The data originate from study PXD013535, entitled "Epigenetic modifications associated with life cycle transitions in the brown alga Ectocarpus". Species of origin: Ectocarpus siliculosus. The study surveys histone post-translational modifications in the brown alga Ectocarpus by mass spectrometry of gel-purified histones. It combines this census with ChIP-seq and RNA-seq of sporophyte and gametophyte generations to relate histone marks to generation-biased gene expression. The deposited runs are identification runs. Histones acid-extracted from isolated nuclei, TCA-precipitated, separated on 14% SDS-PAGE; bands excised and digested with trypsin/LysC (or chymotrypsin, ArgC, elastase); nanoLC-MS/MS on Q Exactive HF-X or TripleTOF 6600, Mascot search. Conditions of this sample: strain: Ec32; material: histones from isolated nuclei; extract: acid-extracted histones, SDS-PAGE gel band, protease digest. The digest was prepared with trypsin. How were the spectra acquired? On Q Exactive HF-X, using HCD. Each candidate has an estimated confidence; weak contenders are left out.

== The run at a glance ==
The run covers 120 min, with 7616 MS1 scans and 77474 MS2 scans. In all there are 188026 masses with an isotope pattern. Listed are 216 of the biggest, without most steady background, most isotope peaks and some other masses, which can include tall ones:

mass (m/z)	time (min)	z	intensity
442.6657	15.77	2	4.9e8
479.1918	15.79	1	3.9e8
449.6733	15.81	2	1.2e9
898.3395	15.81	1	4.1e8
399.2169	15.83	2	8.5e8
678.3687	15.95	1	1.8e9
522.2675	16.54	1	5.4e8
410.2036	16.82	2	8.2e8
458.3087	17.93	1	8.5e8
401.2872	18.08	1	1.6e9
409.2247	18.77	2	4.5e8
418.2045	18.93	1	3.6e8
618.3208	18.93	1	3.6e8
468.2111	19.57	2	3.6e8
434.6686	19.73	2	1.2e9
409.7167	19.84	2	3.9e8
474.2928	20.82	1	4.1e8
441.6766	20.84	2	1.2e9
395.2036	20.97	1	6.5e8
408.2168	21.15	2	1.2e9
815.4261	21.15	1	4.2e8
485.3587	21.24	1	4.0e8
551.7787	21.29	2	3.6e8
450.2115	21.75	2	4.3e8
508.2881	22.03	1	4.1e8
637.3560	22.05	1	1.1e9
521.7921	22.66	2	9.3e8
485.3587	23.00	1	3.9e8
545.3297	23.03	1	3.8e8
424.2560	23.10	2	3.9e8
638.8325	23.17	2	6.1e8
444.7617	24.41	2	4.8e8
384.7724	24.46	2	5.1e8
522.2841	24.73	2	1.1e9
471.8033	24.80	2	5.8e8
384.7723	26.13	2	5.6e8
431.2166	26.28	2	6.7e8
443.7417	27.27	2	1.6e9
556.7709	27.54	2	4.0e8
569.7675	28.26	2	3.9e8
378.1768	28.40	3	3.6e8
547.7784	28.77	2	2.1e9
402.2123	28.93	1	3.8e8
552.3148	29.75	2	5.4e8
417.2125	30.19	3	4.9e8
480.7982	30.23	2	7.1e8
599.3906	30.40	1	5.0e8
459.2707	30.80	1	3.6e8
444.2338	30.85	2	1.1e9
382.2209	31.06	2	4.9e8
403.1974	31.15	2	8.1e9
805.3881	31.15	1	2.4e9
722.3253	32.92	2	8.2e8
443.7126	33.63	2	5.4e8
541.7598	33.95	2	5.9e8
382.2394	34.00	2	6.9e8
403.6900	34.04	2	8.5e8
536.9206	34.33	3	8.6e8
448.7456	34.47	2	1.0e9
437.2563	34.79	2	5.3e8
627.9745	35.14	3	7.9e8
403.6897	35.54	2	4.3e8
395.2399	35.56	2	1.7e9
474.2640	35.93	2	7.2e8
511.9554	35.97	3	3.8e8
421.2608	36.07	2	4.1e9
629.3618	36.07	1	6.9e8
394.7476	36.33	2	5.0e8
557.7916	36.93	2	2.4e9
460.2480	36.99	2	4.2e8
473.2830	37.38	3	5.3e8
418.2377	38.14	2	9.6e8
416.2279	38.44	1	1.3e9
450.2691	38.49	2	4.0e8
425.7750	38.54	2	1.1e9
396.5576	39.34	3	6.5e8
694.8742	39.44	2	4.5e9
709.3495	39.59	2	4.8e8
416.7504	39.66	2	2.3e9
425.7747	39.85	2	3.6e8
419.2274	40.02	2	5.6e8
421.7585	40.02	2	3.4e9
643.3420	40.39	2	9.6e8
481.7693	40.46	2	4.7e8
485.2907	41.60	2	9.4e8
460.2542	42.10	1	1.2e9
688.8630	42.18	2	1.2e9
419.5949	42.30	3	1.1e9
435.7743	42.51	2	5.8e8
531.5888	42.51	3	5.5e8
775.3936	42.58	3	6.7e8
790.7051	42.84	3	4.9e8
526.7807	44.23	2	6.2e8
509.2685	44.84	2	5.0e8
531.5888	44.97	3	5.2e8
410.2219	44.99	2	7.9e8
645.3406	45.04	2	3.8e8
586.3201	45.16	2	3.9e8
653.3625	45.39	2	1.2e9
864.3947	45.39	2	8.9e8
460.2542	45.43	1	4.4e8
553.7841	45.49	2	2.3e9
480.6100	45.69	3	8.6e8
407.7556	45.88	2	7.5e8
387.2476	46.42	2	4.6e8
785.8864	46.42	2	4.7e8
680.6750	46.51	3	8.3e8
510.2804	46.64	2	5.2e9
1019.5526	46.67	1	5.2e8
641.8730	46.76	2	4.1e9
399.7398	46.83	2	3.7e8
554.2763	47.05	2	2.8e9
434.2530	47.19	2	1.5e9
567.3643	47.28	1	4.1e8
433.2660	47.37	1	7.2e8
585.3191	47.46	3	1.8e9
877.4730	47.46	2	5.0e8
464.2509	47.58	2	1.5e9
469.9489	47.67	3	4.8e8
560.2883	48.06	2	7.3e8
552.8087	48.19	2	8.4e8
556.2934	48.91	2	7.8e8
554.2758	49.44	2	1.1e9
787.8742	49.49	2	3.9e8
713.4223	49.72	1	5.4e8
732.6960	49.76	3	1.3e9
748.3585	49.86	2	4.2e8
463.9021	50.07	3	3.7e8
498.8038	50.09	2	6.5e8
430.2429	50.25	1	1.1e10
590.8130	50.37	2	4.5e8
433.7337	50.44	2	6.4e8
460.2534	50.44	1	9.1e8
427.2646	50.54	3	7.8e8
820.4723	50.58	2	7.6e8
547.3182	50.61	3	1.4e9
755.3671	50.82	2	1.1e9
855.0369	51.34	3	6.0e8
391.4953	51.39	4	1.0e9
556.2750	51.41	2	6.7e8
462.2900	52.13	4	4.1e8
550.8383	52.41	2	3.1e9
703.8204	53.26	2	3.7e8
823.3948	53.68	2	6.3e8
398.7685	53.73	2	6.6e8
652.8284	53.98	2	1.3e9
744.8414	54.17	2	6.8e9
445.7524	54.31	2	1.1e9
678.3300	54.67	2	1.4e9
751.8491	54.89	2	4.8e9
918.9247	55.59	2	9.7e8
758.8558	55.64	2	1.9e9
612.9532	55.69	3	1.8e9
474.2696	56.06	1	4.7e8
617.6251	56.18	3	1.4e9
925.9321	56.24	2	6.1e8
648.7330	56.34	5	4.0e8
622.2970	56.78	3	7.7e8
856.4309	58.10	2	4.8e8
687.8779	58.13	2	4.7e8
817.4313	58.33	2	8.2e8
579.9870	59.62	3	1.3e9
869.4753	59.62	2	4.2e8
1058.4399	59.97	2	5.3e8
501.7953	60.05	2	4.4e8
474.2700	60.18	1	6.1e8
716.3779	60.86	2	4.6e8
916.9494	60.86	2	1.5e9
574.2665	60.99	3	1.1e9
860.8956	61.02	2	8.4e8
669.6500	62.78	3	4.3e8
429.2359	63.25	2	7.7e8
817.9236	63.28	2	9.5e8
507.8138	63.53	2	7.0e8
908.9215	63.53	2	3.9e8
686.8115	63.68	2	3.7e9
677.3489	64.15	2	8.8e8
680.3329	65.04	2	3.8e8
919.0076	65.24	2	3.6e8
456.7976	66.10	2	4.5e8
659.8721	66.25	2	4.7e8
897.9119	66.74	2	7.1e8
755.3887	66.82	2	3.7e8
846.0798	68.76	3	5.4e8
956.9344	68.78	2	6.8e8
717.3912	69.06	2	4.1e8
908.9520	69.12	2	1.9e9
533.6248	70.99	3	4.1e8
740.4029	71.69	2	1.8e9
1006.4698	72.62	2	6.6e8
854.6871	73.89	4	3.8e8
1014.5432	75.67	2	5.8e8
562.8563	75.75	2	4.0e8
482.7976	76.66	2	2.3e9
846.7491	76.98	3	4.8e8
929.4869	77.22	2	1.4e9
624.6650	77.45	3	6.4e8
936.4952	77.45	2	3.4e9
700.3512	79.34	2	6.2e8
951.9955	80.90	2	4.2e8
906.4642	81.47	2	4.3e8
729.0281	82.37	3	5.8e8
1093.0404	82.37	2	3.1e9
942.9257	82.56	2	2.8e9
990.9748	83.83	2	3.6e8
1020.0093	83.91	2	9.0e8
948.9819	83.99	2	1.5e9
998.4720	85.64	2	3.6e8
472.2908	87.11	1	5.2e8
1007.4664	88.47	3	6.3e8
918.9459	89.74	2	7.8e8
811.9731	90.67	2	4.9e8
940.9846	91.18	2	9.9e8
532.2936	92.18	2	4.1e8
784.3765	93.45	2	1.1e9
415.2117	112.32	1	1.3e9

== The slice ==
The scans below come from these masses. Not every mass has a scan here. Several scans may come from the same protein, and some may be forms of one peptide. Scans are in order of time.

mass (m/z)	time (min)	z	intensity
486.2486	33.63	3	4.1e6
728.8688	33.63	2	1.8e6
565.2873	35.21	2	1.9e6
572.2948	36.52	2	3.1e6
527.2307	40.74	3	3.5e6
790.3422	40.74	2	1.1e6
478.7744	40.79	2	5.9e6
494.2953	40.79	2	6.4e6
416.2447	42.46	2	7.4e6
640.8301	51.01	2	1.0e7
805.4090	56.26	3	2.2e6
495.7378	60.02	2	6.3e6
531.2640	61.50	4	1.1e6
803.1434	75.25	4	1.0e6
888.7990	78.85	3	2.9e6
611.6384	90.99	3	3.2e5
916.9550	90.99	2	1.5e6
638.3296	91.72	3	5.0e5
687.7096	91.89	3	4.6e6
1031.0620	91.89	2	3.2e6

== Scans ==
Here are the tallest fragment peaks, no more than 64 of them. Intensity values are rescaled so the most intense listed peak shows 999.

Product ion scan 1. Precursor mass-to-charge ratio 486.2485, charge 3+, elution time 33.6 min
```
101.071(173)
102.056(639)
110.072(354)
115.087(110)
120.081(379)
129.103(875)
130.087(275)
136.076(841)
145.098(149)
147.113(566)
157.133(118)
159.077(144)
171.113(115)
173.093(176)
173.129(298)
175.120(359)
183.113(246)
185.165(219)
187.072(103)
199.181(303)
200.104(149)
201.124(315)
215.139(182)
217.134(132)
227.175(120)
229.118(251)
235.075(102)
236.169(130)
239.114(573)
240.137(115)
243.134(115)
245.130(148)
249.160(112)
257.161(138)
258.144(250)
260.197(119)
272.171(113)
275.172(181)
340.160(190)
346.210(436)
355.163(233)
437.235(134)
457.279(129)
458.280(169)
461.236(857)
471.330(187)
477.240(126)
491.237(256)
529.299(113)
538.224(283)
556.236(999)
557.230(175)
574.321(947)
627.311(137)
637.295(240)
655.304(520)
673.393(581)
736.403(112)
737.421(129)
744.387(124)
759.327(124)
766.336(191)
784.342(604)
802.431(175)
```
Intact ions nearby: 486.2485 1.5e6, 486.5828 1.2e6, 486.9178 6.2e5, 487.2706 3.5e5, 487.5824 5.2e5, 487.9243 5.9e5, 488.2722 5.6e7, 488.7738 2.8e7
Sequence: THTTDVEVLDAQK
P(correct): 0.99
Source protein: Carotenoid oxygenase (Esi_0023_0168, D8LJ08)
Ions assigned: 556.24 = b5; 574.32 = y5; 129.10 = y1-H2O; 461.24 = y4; 102.06 = imm. E; 784.34 = b7; 673.39 = y6; 239.11 = b2; 147.11 = y1; 655.30 = b6; 346.21 = y3; 110.07 = imm. H; 201.12 = internal VE-CO; 538.22 = b5-H2O; 130.09 = y1-NH3; 229.12 = internal VE; 258.14 = y2-NH3; 637.30 = b6-H2O; 766.34 = b7-H2O; 340.16 = b3; 275.17 = y2; 802.43 = y7; 101.07 = imm. Q; 200.10 = internal AQ; 159.08 = internal DA-CO; 257.16 = y2-H2O; 627.31 = a6; 187.07 = internal DA

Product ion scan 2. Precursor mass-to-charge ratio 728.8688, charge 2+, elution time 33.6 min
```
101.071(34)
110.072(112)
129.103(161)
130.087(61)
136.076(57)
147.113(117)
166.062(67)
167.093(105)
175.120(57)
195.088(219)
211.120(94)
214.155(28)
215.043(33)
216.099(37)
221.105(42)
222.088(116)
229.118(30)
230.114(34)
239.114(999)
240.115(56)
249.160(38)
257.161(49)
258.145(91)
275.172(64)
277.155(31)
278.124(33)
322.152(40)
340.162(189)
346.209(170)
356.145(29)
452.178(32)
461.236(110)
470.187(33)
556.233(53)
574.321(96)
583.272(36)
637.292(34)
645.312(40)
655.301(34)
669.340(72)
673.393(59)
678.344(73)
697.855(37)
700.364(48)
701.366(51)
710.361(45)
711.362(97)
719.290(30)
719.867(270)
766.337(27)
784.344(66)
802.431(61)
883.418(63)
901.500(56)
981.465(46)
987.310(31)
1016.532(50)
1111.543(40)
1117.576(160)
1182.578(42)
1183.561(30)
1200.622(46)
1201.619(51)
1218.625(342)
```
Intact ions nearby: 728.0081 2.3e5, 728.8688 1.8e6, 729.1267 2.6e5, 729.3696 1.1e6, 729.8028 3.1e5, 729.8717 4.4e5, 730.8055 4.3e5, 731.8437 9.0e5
Same neutral mass as scan 1, in a different charge state and at about the same time. The peaks in common include scan 1's b7, y1, y2, y3, y4, y5, y6 and y7.
Sequence: THTTDVEVLDAQK
P(correct): 0.99
Source protein: Carotenoid oxygenase (Esi_0023_0168, D8LJ08)
Ions assigned: 239.11 = b2; 1218.63 = y11; 719.87 = precursor-H2O++; 340.16 = b3; 346.21 = y3; 129.10 = y1-H2O; 1117.58 = y10; 147.11 = y1; 110.07 = imm. H; 461.24 = y4; 574.32 = y5; 211.12 = a2; 258.15 = y2-NH3; 678.34 = y12++; 669.34 = y12-H2O++; 784.34 = b7; 275.17 = y2; 883.42 = b8; 802.43 = y7; 130.09 = y1-NH3; 673.39 = y6; 901.50 = y8; 556.23 = b5; 1201.62 = y11-H2O isotope; 1016.53 = y9; 257.16 = y2-H2O; 1200.62 = y11-H2O; 221.11 = b2-H2O; 322.15 = b3-H2O; 655.30 = b6; 101.07 = imm. Q; 637.29 = b6-H2O; 229.12 = internal VE; 766.34 = b7-H2O

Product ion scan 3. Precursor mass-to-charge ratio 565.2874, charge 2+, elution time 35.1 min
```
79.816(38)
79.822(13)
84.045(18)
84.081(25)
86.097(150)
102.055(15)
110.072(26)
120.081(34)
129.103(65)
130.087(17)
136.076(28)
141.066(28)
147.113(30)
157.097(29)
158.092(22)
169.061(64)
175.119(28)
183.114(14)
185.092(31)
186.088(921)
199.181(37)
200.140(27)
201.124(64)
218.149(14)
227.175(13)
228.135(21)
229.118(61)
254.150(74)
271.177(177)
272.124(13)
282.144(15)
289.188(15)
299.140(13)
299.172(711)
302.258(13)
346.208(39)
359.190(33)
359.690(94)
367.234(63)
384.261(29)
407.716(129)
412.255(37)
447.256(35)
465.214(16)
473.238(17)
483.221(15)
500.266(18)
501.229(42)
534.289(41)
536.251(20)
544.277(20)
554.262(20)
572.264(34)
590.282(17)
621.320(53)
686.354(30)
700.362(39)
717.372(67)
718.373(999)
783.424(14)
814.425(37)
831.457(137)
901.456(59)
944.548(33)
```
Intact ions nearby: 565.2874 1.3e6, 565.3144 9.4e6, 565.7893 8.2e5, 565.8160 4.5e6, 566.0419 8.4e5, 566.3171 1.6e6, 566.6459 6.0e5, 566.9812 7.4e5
Sequence: VESPPLC[+57.0215]TAR
P(correct): 0.90
Source protein: Carotenoid oxygenase (Esi_0023_0168, D8LJ08)
Ions assigned: 86.10 = imm. L/I; 407.72 = y7++; 717.37 = y6; 201.12 = a2; 229.12 = b2; 901.46 = y8; 814.43 = y7; 359.19 = y6++; 175.12 = y1; 158.09 = y1-NH3; 84.05 = imm. E-H2O; 102.06 = imm. E

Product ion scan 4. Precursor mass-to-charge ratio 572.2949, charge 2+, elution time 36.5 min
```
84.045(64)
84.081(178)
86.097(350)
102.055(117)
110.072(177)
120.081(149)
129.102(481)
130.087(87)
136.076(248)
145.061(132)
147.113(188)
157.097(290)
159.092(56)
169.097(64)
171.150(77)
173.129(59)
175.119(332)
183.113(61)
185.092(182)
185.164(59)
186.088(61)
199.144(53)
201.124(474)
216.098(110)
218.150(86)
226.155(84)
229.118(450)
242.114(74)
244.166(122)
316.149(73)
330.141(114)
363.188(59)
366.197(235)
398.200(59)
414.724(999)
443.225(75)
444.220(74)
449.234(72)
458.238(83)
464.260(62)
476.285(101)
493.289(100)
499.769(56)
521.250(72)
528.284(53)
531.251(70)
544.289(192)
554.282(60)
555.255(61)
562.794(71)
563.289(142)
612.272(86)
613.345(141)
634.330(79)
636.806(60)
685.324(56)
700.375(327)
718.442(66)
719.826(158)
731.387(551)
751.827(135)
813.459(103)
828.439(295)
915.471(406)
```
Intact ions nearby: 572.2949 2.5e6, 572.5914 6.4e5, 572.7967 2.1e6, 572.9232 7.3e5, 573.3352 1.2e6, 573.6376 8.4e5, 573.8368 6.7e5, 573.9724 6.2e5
Compared with scan 3, the neutral mass is about 14.01 Da heavier. Recurring here: that scan's b2 and y1. Moved by the same mass, divided by the ion's charge: scan 3's y6 to 731.39, y6++ to 366.20, y7 to 828.44, y7++ to 414.72, y8 to 915.47.
Sequence: VESPPLC[+71.0371]TAR
P(correct): 0.70
Source protein: Carotenoid oxygenase (Esi_0023_0168, D8LJ08), if the peptide is right
Ions assigned: 414.72 = y7++; 731.39 = y6; 201.12 = a2; 229.12 = b2; 915.47 = y8; 86.10 = imm. L/I; 175.12 = y1; 828.44 = y7; 157.10 = internal SP-CO; 366.20 = y6++; 185.09 = internal SP; 563.29 = precursor-H2O++; 102.06 = imm. E; 458.24 = y8++; 634.33 = y5; 316.15 = b3; 449.23 = y8-H2O++; 521.25 = y4; 84.05 = imm. E-H2O

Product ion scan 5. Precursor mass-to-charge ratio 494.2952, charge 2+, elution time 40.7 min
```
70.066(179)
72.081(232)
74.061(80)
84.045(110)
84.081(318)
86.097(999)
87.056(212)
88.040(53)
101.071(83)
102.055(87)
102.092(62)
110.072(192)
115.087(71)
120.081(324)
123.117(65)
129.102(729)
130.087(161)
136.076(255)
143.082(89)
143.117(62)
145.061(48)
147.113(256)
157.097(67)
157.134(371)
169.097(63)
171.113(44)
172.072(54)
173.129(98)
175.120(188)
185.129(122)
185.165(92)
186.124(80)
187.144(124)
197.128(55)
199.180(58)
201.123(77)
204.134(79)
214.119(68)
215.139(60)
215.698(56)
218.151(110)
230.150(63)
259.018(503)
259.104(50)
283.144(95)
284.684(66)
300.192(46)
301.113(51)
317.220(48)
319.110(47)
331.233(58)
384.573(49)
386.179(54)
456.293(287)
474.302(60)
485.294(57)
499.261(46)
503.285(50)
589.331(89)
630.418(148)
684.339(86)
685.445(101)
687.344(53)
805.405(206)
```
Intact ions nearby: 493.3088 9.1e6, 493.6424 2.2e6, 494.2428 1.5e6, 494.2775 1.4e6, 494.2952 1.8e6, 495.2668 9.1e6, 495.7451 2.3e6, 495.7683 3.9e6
Sequence: GSNVSVIIAK
P(correct): 0.99
Source protein: Carotenoid oxygenase (Esi_0023_0168, D8LJ08)
Ions assigned: 86.10 = imm. L/I; 129.10 = y1-H2O; 84.08 = imm. K-NH3; 147.11 = y1; 72.08 = imm. V; 87.06 = imm. N; 130.09 = y1-NH3; 630.42 = y6; 218.15 = y2; 201.12 = y2-NH3; 331.23 = y3; 485.29 = precursor-H2O++; 259.10 = b3; 145.06 = b2; 300.19 = internal SVI

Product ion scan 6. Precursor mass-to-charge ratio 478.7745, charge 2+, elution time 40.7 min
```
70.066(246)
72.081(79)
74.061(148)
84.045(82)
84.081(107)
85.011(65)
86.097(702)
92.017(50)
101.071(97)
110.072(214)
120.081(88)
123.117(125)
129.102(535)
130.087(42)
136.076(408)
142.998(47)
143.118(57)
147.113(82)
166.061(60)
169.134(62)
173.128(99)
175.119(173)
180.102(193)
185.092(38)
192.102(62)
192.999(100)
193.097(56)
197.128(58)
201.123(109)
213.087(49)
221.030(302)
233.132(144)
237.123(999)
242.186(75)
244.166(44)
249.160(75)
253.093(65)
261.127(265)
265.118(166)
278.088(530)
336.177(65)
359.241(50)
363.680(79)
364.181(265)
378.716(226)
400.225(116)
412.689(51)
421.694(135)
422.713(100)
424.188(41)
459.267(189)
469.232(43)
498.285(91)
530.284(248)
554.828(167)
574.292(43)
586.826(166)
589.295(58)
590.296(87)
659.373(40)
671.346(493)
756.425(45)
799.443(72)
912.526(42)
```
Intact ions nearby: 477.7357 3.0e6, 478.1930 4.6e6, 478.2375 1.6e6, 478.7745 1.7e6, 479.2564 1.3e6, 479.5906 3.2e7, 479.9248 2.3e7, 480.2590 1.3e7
Sequence: LSPDGVLQK
P(correct): 0.55
Source protein: Carotenoid oxygenase (Esi_0023_0168, D8LJ08), if the peptide is right
Ions assigned: 86.10 = imm. L/I; 129.10 = y1-H2O; 70.07 = imm. P; 378.72 = y7++; 201.12 = b2; 84.08 = imm. K-NH3; 173.13 = a2; 101.07 = imm. Q; 147.11 = y1; 84.05 = imm. Q-NH3; 72.08 = imm. V; 756.43 = y7; 244.17 = y4++; 130.09 = y1-NH3; 659.37 = y6

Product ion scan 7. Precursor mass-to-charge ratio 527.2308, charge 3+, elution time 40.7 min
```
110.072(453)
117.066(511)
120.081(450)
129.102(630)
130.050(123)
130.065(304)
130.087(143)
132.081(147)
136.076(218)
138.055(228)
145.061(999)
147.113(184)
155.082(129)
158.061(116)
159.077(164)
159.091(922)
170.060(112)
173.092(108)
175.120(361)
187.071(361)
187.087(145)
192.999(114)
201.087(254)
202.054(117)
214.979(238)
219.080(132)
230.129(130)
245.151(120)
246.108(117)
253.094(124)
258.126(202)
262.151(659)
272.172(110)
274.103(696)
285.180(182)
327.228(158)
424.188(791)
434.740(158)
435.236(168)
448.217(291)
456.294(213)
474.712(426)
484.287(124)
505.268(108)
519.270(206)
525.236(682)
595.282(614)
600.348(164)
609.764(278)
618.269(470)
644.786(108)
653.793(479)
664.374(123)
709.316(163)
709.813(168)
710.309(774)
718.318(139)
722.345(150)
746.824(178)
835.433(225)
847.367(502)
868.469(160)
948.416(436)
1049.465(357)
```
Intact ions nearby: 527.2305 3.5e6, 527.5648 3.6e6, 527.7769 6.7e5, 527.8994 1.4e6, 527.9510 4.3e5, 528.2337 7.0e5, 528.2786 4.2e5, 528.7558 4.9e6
Sequence: SGEAWTTHDFGESR
P(correct): 0.99
Source protein: Carotenoid oxygenase (Esi_0023_0168, D8LJ08)
Ions assigned: 145.06 = b2; 159.09 = imm. W; 424.19 = y7++; 710.31 = y6; 274.10 = b3; 525.24 = y9++; 262.15 = y2; 595.28 = y5; 117.07 = a2; 847.37 = y7; 653.79 = y11++; 110.07 = imm. H; 120.08 = imm. F; 948.42 = y8; 474.71 = y8++; 175.12 = y1; 187.07 = internal GE; 1049.47 = y9; 448.22 = y4; 609.76 = y10-NH3++; 201.09 = internal EA; 746.82 = y13++; 709.81 = y12-H2O++ isotope; 159.08 = internal GE-CO; 709.32 = y12-H2O++; 718.32 = y12++; 253.09 = internal HD; 246.11 = a3; 644.79 = y11-H2O++; 173.09 = internal EA-CO

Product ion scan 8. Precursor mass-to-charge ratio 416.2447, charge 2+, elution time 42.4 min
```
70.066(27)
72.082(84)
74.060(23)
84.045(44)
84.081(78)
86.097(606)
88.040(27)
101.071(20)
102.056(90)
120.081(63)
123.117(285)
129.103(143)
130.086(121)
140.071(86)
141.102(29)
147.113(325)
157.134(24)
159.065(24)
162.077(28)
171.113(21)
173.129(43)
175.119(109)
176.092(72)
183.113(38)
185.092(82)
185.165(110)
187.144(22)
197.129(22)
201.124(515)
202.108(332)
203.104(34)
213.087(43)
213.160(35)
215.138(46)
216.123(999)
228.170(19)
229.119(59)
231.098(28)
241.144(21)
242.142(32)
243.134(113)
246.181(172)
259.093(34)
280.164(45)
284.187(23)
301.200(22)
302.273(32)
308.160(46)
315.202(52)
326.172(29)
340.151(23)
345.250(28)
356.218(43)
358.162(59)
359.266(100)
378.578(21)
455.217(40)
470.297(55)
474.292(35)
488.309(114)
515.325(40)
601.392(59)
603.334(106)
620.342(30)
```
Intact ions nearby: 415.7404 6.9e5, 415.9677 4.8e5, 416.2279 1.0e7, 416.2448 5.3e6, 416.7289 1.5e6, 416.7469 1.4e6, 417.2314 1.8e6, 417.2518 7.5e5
Sequence: ETLELVK
P(correct): 0.90
Source protein: Carotenoid oxygenase (Esi_0023_0168, D8LJ08)
Ions assigned: 86.10 = imm. L/I; 147.11 = y1; 246.18 = y2; 129.10 = y1-H2O; 130.09 = y1-NH3; 488.31 = y4; 359.27 = y3; 102.06 = a1; 72.08 = imm. V; 84.08 = imm. K-NH3; 601.39 = y5; 470.30 = y4-H2O; 84.05 = imm. E-H2O; 356.22 = internal LEL; 213.09 = b2-H2O; 455.22 = b4-H2O; 203.10 = a2; 326.17 = b3-H2O; 231.10 = b2; 74.06 = imm. T; 301.20 = y5++; 228.17 = y2-H2O

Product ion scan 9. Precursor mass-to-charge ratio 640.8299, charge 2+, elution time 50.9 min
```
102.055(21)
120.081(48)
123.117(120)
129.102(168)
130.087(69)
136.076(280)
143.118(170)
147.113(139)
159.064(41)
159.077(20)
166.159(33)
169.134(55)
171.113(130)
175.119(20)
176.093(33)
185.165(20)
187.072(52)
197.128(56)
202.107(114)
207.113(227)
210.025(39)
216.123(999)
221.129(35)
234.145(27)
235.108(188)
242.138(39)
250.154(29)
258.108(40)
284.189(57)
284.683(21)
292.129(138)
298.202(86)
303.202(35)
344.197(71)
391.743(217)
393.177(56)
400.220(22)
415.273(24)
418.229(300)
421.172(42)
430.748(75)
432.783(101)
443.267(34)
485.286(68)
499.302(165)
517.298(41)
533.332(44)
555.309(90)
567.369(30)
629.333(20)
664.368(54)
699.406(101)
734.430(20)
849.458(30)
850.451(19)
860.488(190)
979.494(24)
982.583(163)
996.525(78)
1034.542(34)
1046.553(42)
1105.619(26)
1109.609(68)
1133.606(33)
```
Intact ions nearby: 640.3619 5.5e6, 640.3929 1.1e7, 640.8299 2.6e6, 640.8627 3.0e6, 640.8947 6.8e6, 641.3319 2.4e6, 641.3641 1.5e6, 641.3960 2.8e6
Sequence: YAGEPVFVPSSK
P(correct): 0.99
Source protein: Carotenoid oxygenase (Esi_0023_0168, D8LJ08)
Ions assigned: 418.23 = y4; 136.08 = imm. Y; 207.11 = a2; 860.49 = y8; 235.11 = b2; 129.10 = y1-H2O; 147.11 = y1; 292.13 = b3; 430.75 = y8++; 344.20 = internal PVF; 130.09 = y1-NH3; 393.18 = a4; 664.37 = y6; 120.08 = imm. F; 421.17 = b4; 1046.55 = y10; 517.30 = y5; 258.11 = internal AGE; 443.27 = internal PVFV; 234.15 = y2; 400.22 = y4-H2O; 102.06 = imm. E
Likely also present: AVIFDRFQGVK (2+, m/z 640.36): 171.11 = b2; 303.20 = y3; 734.43 = y6; 849.46 = b7; 996.53 = y8; 1034.54 = b9; 1109.61 = y9; 1133.61 = b10

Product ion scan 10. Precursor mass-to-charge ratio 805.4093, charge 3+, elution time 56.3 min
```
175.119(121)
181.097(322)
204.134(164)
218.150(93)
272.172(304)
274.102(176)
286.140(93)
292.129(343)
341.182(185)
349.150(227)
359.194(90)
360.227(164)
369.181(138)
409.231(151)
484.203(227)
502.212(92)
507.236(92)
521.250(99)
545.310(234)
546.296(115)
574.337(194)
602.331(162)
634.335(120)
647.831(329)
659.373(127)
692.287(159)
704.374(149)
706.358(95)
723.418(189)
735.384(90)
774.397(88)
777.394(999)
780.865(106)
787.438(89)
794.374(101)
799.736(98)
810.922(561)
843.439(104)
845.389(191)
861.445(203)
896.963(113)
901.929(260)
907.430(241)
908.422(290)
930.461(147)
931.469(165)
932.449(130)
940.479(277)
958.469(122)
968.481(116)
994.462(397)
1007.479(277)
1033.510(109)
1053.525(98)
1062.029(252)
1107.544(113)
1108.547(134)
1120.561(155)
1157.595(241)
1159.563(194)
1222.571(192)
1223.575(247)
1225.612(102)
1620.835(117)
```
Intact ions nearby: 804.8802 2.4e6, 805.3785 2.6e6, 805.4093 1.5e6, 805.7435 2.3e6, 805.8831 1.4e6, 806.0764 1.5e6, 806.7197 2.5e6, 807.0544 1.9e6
Sequence: RVELPGAPSSYHIVNGFQEEGK
P(correct): 0.90
Source protein: Carotenoid oxygenase (Esi_0023_0168, D8LJ08)
Ions assigned: 810.92 = b15++; 647.83 = b12++; 908.42 = y8; 1007.48 = y9; 901.93 = y17-NH3++; 1157.60 = b11; 723.42 = b7; 204.13 = y2; 1120.56 = y10; 704.37 = b13++; 369.18 = y6++; 1620.84 = b15; 968.48 = b18-NH3++; 794.37 = y7; 799.74 = precursor-NH3+++

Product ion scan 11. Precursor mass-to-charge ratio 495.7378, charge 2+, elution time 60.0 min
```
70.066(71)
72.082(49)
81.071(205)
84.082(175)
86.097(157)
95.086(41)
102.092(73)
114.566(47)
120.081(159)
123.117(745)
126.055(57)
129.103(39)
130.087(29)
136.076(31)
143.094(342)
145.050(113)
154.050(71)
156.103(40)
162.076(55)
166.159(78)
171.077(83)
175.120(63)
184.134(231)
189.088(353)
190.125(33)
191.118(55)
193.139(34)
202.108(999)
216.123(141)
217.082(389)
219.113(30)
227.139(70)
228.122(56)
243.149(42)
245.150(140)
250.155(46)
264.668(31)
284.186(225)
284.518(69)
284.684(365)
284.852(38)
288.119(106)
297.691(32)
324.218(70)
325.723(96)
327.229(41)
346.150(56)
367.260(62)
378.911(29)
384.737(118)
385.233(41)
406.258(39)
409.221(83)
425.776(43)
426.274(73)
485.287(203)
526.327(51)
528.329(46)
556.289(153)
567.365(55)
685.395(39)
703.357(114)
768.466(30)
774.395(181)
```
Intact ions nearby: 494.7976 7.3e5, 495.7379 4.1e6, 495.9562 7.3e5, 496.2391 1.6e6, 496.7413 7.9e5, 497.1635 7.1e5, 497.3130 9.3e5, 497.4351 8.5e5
Sequence: SEAFFFSR
P(correct): 0.99
Source protein: Carotenoid oxygenase (Esi_0023_0168, D8LJ08)
Ions assigned: 217.08 = b2; 189.09 = a2; 774.40 = y6; 120.08 = imm. F; 556.29 = y4; 703.36 = y5; 288.12 = b3; 409.22 = y3; 175.12 = y1

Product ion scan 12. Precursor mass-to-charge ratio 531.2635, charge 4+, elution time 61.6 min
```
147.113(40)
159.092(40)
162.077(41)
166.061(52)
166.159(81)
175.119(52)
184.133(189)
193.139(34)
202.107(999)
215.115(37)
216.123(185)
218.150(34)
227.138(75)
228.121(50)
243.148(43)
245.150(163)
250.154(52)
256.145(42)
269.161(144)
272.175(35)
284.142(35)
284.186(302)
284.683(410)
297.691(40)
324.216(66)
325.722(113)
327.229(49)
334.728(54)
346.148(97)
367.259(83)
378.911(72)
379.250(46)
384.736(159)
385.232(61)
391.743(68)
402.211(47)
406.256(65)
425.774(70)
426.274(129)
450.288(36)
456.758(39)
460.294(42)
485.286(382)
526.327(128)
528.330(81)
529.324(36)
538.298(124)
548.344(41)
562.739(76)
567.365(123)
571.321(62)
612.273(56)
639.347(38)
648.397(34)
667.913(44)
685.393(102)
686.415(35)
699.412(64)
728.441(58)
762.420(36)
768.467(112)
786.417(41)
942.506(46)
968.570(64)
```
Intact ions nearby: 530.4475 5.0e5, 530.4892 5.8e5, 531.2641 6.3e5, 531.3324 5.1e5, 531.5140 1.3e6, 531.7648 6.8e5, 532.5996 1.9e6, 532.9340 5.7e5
Sequence: IPWHM[+15.9949]GASFHGVFTPTAHL
P(correct): 0.90
Source protein: Carotenoid oxygenase (Esi_0023_0168, D8LJ08)
Ions assigned: 269.16 = y2; 538.30 = y5; 942.51 = y9; 786.42 = y7; 159.09 = imm. W; 639.35 = y6

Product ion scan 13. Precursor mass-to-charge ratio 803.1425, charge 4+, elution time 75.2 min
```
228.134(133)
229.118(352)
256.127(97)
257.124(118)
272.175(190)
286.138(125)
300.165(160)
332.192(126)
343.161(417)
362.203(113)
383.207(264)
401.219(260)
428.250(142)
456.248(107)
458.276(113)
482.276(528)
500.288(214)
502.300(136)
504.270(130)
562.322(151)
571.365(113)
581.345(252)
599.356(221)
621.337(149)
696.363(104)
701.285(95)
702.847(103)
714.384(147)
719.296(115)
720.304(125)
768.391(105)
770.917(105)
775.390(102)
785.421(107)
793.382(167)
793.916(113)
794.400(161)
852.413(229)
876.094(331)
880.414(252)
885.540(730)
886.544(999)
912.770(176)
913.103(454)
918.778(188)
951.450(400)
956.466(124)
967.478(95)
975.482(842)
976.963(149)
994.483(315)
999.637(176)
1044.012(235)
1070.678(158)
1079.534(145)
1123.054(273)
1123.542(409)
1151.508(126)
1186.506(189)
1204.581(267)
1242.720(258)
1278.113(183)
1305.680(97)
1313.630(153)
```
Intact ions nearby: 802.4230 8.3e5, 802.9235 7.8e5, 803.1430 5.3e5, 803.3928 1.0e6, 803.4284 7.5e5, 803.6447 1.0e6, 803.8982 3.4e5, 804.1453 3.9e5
Sequence: DLGGIQAFYSAHPTTDRDTGETFNIGIGGAK
P(correct): 0.90
Source protein: Carotenoid oxygenase (Esi_0023_0168, D8LJ08)
Ions assigned: 975.48 = y19++; 343.16 = b4; 1123.54 = b11; 229.12 = b2; 876.09 = y25+++; 994.48 = y29+++; 1123.05 = y22++; 1204.58 = y23++; 1044.01 = y20++; 852.41 = y24+++; 918.78 = y26+++; 1278.11 = y24++; 1313.63 = y25++; 1079.53 = y21++; 428.25 = y5-NH3; 502.30 = y6; 228.13 = internal LGG; 332.19 = y4; 286.14 = b3; 956.47 = y27+++; 456.25 = b5; 768.39 = y15++

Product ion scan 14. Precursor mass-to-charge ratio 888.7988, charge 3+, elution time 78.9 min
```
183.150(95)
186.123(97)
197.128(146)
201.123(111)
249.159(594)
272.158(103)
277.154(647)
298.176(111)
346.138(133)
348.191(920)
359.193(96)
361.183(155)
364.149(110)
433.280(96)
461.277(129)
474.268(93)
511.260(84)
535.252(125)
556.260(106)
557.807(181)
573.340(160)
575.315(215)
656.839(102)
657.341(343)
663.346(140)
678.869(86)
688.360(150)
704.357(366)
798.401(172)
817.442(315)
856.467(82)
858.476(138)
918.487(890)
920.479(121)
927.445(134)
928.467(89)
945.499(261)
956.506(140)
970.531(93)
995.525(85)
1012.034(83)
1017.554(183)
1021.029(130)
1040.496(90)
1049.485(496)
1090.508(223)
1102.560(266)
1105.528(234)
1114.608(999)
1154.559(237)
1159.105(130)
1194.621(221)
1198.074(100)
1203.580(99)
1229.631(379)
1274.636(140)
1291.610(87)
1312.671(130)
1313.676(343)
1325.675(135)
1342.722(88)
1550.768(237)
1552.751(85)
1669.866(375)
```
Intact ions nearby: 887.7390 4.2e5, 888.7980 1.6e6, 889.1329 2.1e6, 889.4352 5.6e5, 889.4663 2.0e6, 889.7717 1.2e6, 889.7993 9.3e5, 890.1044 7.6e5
Sequence: LYALYEGGKPTEIDPVTLETLGER
P(correct): 0.99
Source protein: Carotenoid oxygenase (Esi_0023_0168, D8LJ08)
Ions assigned: 1114.61 = y10; 348.19 = b3; 918.49 = y8; 277.15 = b2; 249.16 = a2; 1229.63 = y11; 1669.87 = y15; 704.36 = y6; 817.44 = y7; 1102.56 = y20++; 1550.77 = b14; 1194.62 = y22++; 575.32 = y5; 1017.55 = y9; 557.81 = y10++; 361.18 = y3; 197.13 = internal PV; 663.35 = y12-NH3++; 956.51 = y18++; 1159.11 = y21++; 1021.03 = y19++; 461.28 = b4; 201.12 = internal VT; 298.18 = internal PVT; 556.26 = internal PTEID; 272.16 = internal TLG; 186.12 = internal GK; 433.28 = a4; 474.27 = y4; 1342.72 = y12; 995.53 = b9; 1012.03 = y19-H2O++

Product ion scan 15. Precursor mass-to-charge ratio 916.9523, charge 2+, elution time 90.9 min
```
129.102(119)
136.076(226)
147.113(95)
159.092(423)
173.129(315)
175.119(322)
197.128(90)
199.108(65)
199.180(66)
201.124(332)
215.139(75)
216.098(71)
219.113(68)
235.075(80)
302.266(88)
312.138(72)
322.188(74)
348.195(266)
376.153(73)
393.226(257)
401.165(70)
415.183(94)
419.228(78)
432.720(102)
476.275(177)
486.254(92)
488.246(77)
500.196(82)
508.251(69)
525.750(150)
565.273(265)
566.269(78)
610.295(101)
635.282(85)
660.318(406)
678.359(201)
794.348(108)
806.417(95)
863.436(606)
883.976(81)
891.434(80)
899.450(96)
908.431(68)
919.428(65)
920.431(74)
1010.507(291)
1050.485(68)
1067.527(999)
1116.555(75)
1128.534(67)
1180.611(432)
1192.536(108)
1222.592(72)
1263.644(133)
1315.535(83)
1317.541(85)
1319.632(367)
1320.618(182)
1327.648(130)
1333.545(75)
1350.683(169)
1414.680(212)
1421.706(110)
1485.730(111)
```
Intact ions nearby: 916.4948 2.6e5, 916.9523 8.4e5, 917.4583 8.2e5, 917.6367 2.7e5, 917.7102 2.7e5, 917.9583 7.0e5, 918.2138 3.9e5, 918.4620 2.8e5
Sequence: SIFASM[+15.9949]LGFGQLGDAFR
P(correct): 0.99
Source protein: Carotenoid oxygenase (Esi_0023_0168, D8LJ08)
Ions assigned: 1067.53 = y10; 863.44 = y8; 1180.61 = y11; 201.12 = b2; 175.12 = y1; 173.13 = a2; 1010.51 = y9; 348.20 = b3; 565.27 = y5; 393.23 = y3; 1414.68 = y13; 678.36 = y6; 1350.68 = y13-CH4SO; 525.75 = y10-NH3++; 1263.64 = y12-CH4SO; 1327.65 = y12; 1485.73 = y14; 806.42 = y7; 635.28 = b6-H2O; 235.08 = internal SM[+15.9949]; 419.23 = b4; 488.25 = b5-H2O; 322.19 = y2; 508.25 = y4; 219.11 = internal FA

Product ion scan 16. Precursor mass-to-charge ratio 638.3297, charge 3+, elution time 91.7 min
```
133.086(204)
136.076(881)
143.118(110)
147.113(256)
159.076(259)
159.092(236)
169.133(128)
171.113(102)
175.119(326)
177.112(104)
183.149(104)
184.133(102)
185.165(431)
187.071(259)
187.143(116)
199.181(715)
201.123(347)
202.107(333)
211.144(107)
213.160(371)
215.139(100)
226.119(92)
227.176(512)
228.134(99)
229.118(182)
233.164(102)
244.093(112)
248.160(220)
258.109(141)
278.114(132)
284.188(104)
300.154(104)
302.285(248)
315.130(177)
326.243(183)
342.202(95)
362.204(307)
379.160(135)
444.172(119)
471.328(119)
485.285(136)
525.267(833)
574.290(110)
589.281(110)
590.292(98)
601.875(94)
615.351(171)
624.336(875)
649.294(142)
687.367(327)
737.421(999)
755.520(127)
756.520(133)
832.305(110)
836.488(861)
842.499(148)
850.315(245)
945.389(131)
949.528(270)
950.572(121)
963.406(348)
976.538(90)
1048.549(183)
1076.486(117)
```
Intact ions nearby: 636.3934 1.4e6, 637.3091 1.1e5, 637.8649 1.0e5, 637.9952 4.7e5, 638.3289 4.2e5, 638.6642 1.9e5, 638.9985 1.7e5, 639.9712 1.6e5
Sequence: DAQEGEGYLIVLVYNTK selected as M+1
P(correct): 0.99
Source protein: Carotenoid oxygenase (Esi_0023_0168, D8LJ08)
Ions assigned: 737.42 = y6; 136.08 = imm. Y; 624.34 = y5; 836.49 = y7; 525.27 = y4; 199.18 = internal LI-CO; 227.18 = internal LI; 185.17 = internal IV-CO; 213.16 = internal IV; 963.41 = b9; 362.20 = y3; 159.08 = a2; 187.07 = b2; 147.11 = y1; 850.32 = b8; 248.16 = y2; 326.24 = internal LIV; 315.13 = b3; 258.11 = internal QE; 379.16 = internal YNT; 278.11 = internal YN; 945.39 = b9-H2O; 444.17 = b4; 1076.49 = b10; 244.09 = internal GEG; 832.31 = b8-H2O

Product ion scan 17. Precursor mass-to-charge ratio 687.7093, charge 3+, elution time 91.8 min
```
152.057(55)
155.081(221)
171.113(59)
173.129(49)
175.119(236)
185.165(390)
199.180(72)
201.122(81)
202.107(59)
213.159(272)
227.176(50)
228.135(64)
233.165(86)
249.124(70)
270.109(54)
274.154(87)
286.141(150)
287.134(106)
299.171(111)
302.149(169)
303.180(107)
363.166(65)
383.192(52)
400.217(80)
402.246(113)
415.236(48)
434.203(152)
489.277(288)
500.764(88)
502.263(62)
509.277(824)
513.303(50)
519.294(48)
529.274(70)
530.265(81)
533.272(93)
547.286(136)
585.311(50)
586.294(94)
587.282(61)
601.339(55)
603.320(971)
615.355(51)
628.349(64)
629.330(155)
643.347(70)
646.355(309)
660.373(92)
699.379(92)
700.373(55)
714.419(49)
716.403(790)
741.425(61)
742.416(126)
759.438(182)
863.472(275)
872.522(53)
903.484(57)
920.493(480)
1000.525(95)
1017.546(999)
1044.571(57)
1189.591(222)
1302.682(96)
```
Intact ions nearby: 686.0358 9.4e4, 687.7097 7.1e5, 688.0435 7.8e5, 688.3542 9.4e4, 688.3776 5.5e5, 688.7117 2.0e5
Sequence: IVFTNALLGDPGFLNSVQR
P(correct): 0.99
Source protein: Carotenoid oxygenase (Esi_0023_0168, D8LJ08)
Ions assigned: 1017.55 = y9; 603.32 = y5; 509.28 = y9++; 716.40 = y6; 920.49 = y8; 185.17 = a2; 646.36 = b6; 489.28 = y4; 863.47 = y7; 213.16 = b2; 175.12 = y1; 1189.59 = y11; 155.08 = internal PG; 759.44 = b7; 302.15 = internal PGF; 629.33 = b6-NH3; 434.20 = internal FTNA; 286.14 = internal LGD; 742.42 = b7-NH3; 402.25 = y3; 299.17 = internal NAL; 303.18 = y2; 287.13 = internal TNA; 1302.68 = y12; 1000.53 = y9-NH3; 586.29 = y5-NH3; 699.38 = y6-NH3; 500.76 = y9-NH3++; 400.22 = internal TNAL; 199.18 = internal LL-CO; 529.27 = internal PGFLN; 249.12 = internal FT; 363.17 = internal FTN; 228.14 = internal LN; 628.35 = b6-H2O; 741.43 = b7-H2O; 171.11 = internal LG; 1044.57 = b10; 270.11 = internal GDP; 872.52 = b8; 383.19 = internal LGDP; 585.31 = y5-H2O; 227.18 = internal LL; 415.24 = internal PGFL

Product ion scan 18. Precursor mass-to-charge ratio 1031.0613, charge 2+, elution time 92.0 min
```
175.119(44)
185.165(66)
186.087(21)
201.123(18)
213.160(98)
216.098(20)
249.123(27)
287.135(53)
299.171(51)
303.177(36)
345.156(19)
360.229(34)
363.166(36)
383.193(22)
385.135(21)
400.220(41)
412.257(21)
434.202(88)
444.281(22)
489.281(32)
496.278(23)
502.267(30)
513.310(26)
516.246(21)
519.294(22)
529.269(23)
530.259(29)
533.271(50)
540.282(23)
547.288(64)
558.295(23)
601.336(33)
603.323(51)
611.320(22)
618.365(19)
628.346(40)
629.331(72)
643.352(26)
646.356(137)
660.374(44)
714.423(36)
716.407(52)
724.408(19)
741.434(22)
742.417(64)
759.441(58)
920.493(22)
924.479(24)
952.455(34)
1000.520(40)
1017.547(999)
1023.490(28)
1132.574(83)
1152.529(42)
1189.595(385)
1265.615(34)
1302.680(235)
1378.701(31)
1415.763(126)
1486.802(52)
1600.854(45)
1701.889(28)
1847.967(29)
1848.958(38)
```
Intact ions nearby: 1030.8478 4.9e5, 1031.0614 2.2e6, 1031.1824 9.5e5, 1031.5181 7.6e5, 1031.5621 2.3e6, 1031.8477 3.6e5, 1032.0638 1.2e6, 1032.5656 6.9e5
Same neutral mass as scan 17, in a different charge state and at about the same time. Recurring here: scan 17's y2, y4, y5, y6, y8, y9, y11 and y12.
Sequence: IVFTNALLGDPGFLNSVQR
P(correct): 0.99
Source protein: Carotenoid oxygenase (Esi_0023_0168, D8LJ08)
Ions assigned: 1017.55 = y9; 1189.60 = y11; 1302.68 = y12; 646.36 = b6; 1415.76 = y13; 213.16 = b2; 434.20 = internal FTNA; 1132.57 = y10; 629.33 = b6-NH3; 185.17 = a2; 742.42 = b7-NH3; 759.44 = b7; 287.14 = internal TNA; 1486.80 = y14; 716.41 = y6; 603.32 = y5; 299.17 = internal NAL; 1600.85 = y15; 175.12 = y1; 400.22 = internal TNAL; 628.35 = b6-H2O; 1000.52 = y9-NH3; 1848.96 = y17; 303.18 = y2; 363.17 = internal FTN; 360.23 = b3; 489.28 = y4; 1701.89 = y16; 249.12 = internal FT; 558.30 = b5-NH3; 920.49 = y8; 383.19 = internal LGDP; 741.43 = b7-H2O; 412.26 = internal NALL; 186.09 = internal NA; 216.10 = internal TN; 618.37 = a6; 345.16 = internal FTN-H2O
Likely also present: EGESIQAALDAASPGTTILIEAGTYHEAFK (3+, m/z 1030.85): 952.46 = y8; 1023.49 = y9; 1152.53 = y10; 1265.62 = y11; 1378.70 = y12

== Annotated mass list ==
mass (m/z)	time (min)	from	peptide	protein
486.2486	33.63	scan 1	THTTDVEVLDAQK	Carotenoid oxygenase (D8LJ08)
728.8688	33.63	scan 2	THTTDVEVLDAQK	Carotenoid oxygenase (D8LJ08)
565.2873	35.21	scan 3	VESPPLC[+57.0215]TAR	Carotenoid oxygenase (D8LJ08)
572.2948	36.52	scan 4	VESPPLC[+71.0371]TAR (uncertain)	Carotenoid oxygenase (D8LJ08), if the peptide is right
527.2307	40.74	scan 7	SGEAWTTHDFGESR	Carotenoid oxygenase (D8LJ08)
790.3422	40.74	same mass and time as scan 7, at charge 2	SGEAWTTHDFGESR	Carotenoid oxygenase (D8LJ08)
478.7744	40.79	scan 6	LSPDGVLQK (uncertain)	Carotenoid oxygenase (D8LJ08), if the peptide is right
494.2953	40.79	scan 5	GSNVSVIIAK	Carotenoid oxygenase (D8LJ08)
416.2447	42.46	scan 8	ETLELVK	Carotenoid oxygenase (D8LJ08)
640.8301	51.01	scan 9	YAGEPVFVPSSK	Carotenoid oxygenase (D8LJ08)
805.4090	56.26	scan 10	RVELPGAPSSYHIVNGFQEEGK	Carotenoid oxygenase (D8LJ08)
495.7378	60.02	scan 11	SEAFFFSR	Carotenoid oxygenase (D8LJ08)
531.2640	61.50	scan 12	IPWHM[+15.9949]GASFHGVFTPTAHL	Carotenoid oxygenase (D8LJ08)
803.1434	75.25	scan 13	DLGGIQAFYSAHPTTDRDTGETFNIGIGGAK	Carotenoid oxygenase (D8LJ08)
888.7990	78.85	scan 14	LYALYEGGKPTEIDPVTLETLGER	Carotenoid oxygenase (D8LJ08)
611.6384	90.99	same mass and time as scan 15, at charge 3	SIFASM[+15.9949]LGFGQLGDAFR	Carotenoid oxygenase (D8LJ08)
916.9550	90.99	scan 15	SIFASM[+15.9949]LGFGQLGDAFR	Carotenoid oxygenase (D8LJ08)
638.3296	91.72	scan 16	DAQEGEGYLIVLVYNTK selected as M+1	Carotenoid oxygenase (D8LJ08)
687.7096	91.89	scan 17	IVFTNALLGDPGFLNSVQR	Carotenoid oxygenase (D8LJ08)
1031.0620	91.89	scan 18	IVFTNALLGDPGFLNSVQR	Carotenoid oxygenase (D8LJ08)

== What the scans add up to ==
- Scans 1, 2, 3, 5, 7, 8, 9, 10, 11, 12, 13, 14, 15, 16, 17 and 18: 14 peptides of Carotenoid oxygenase (Esi_0023_0168, D8LJ08). These scans cover residues 200-254, 305-321, 328-374, 447-465 and 472-556 of its 556 residues. Scans 4 and 6 may belong here too.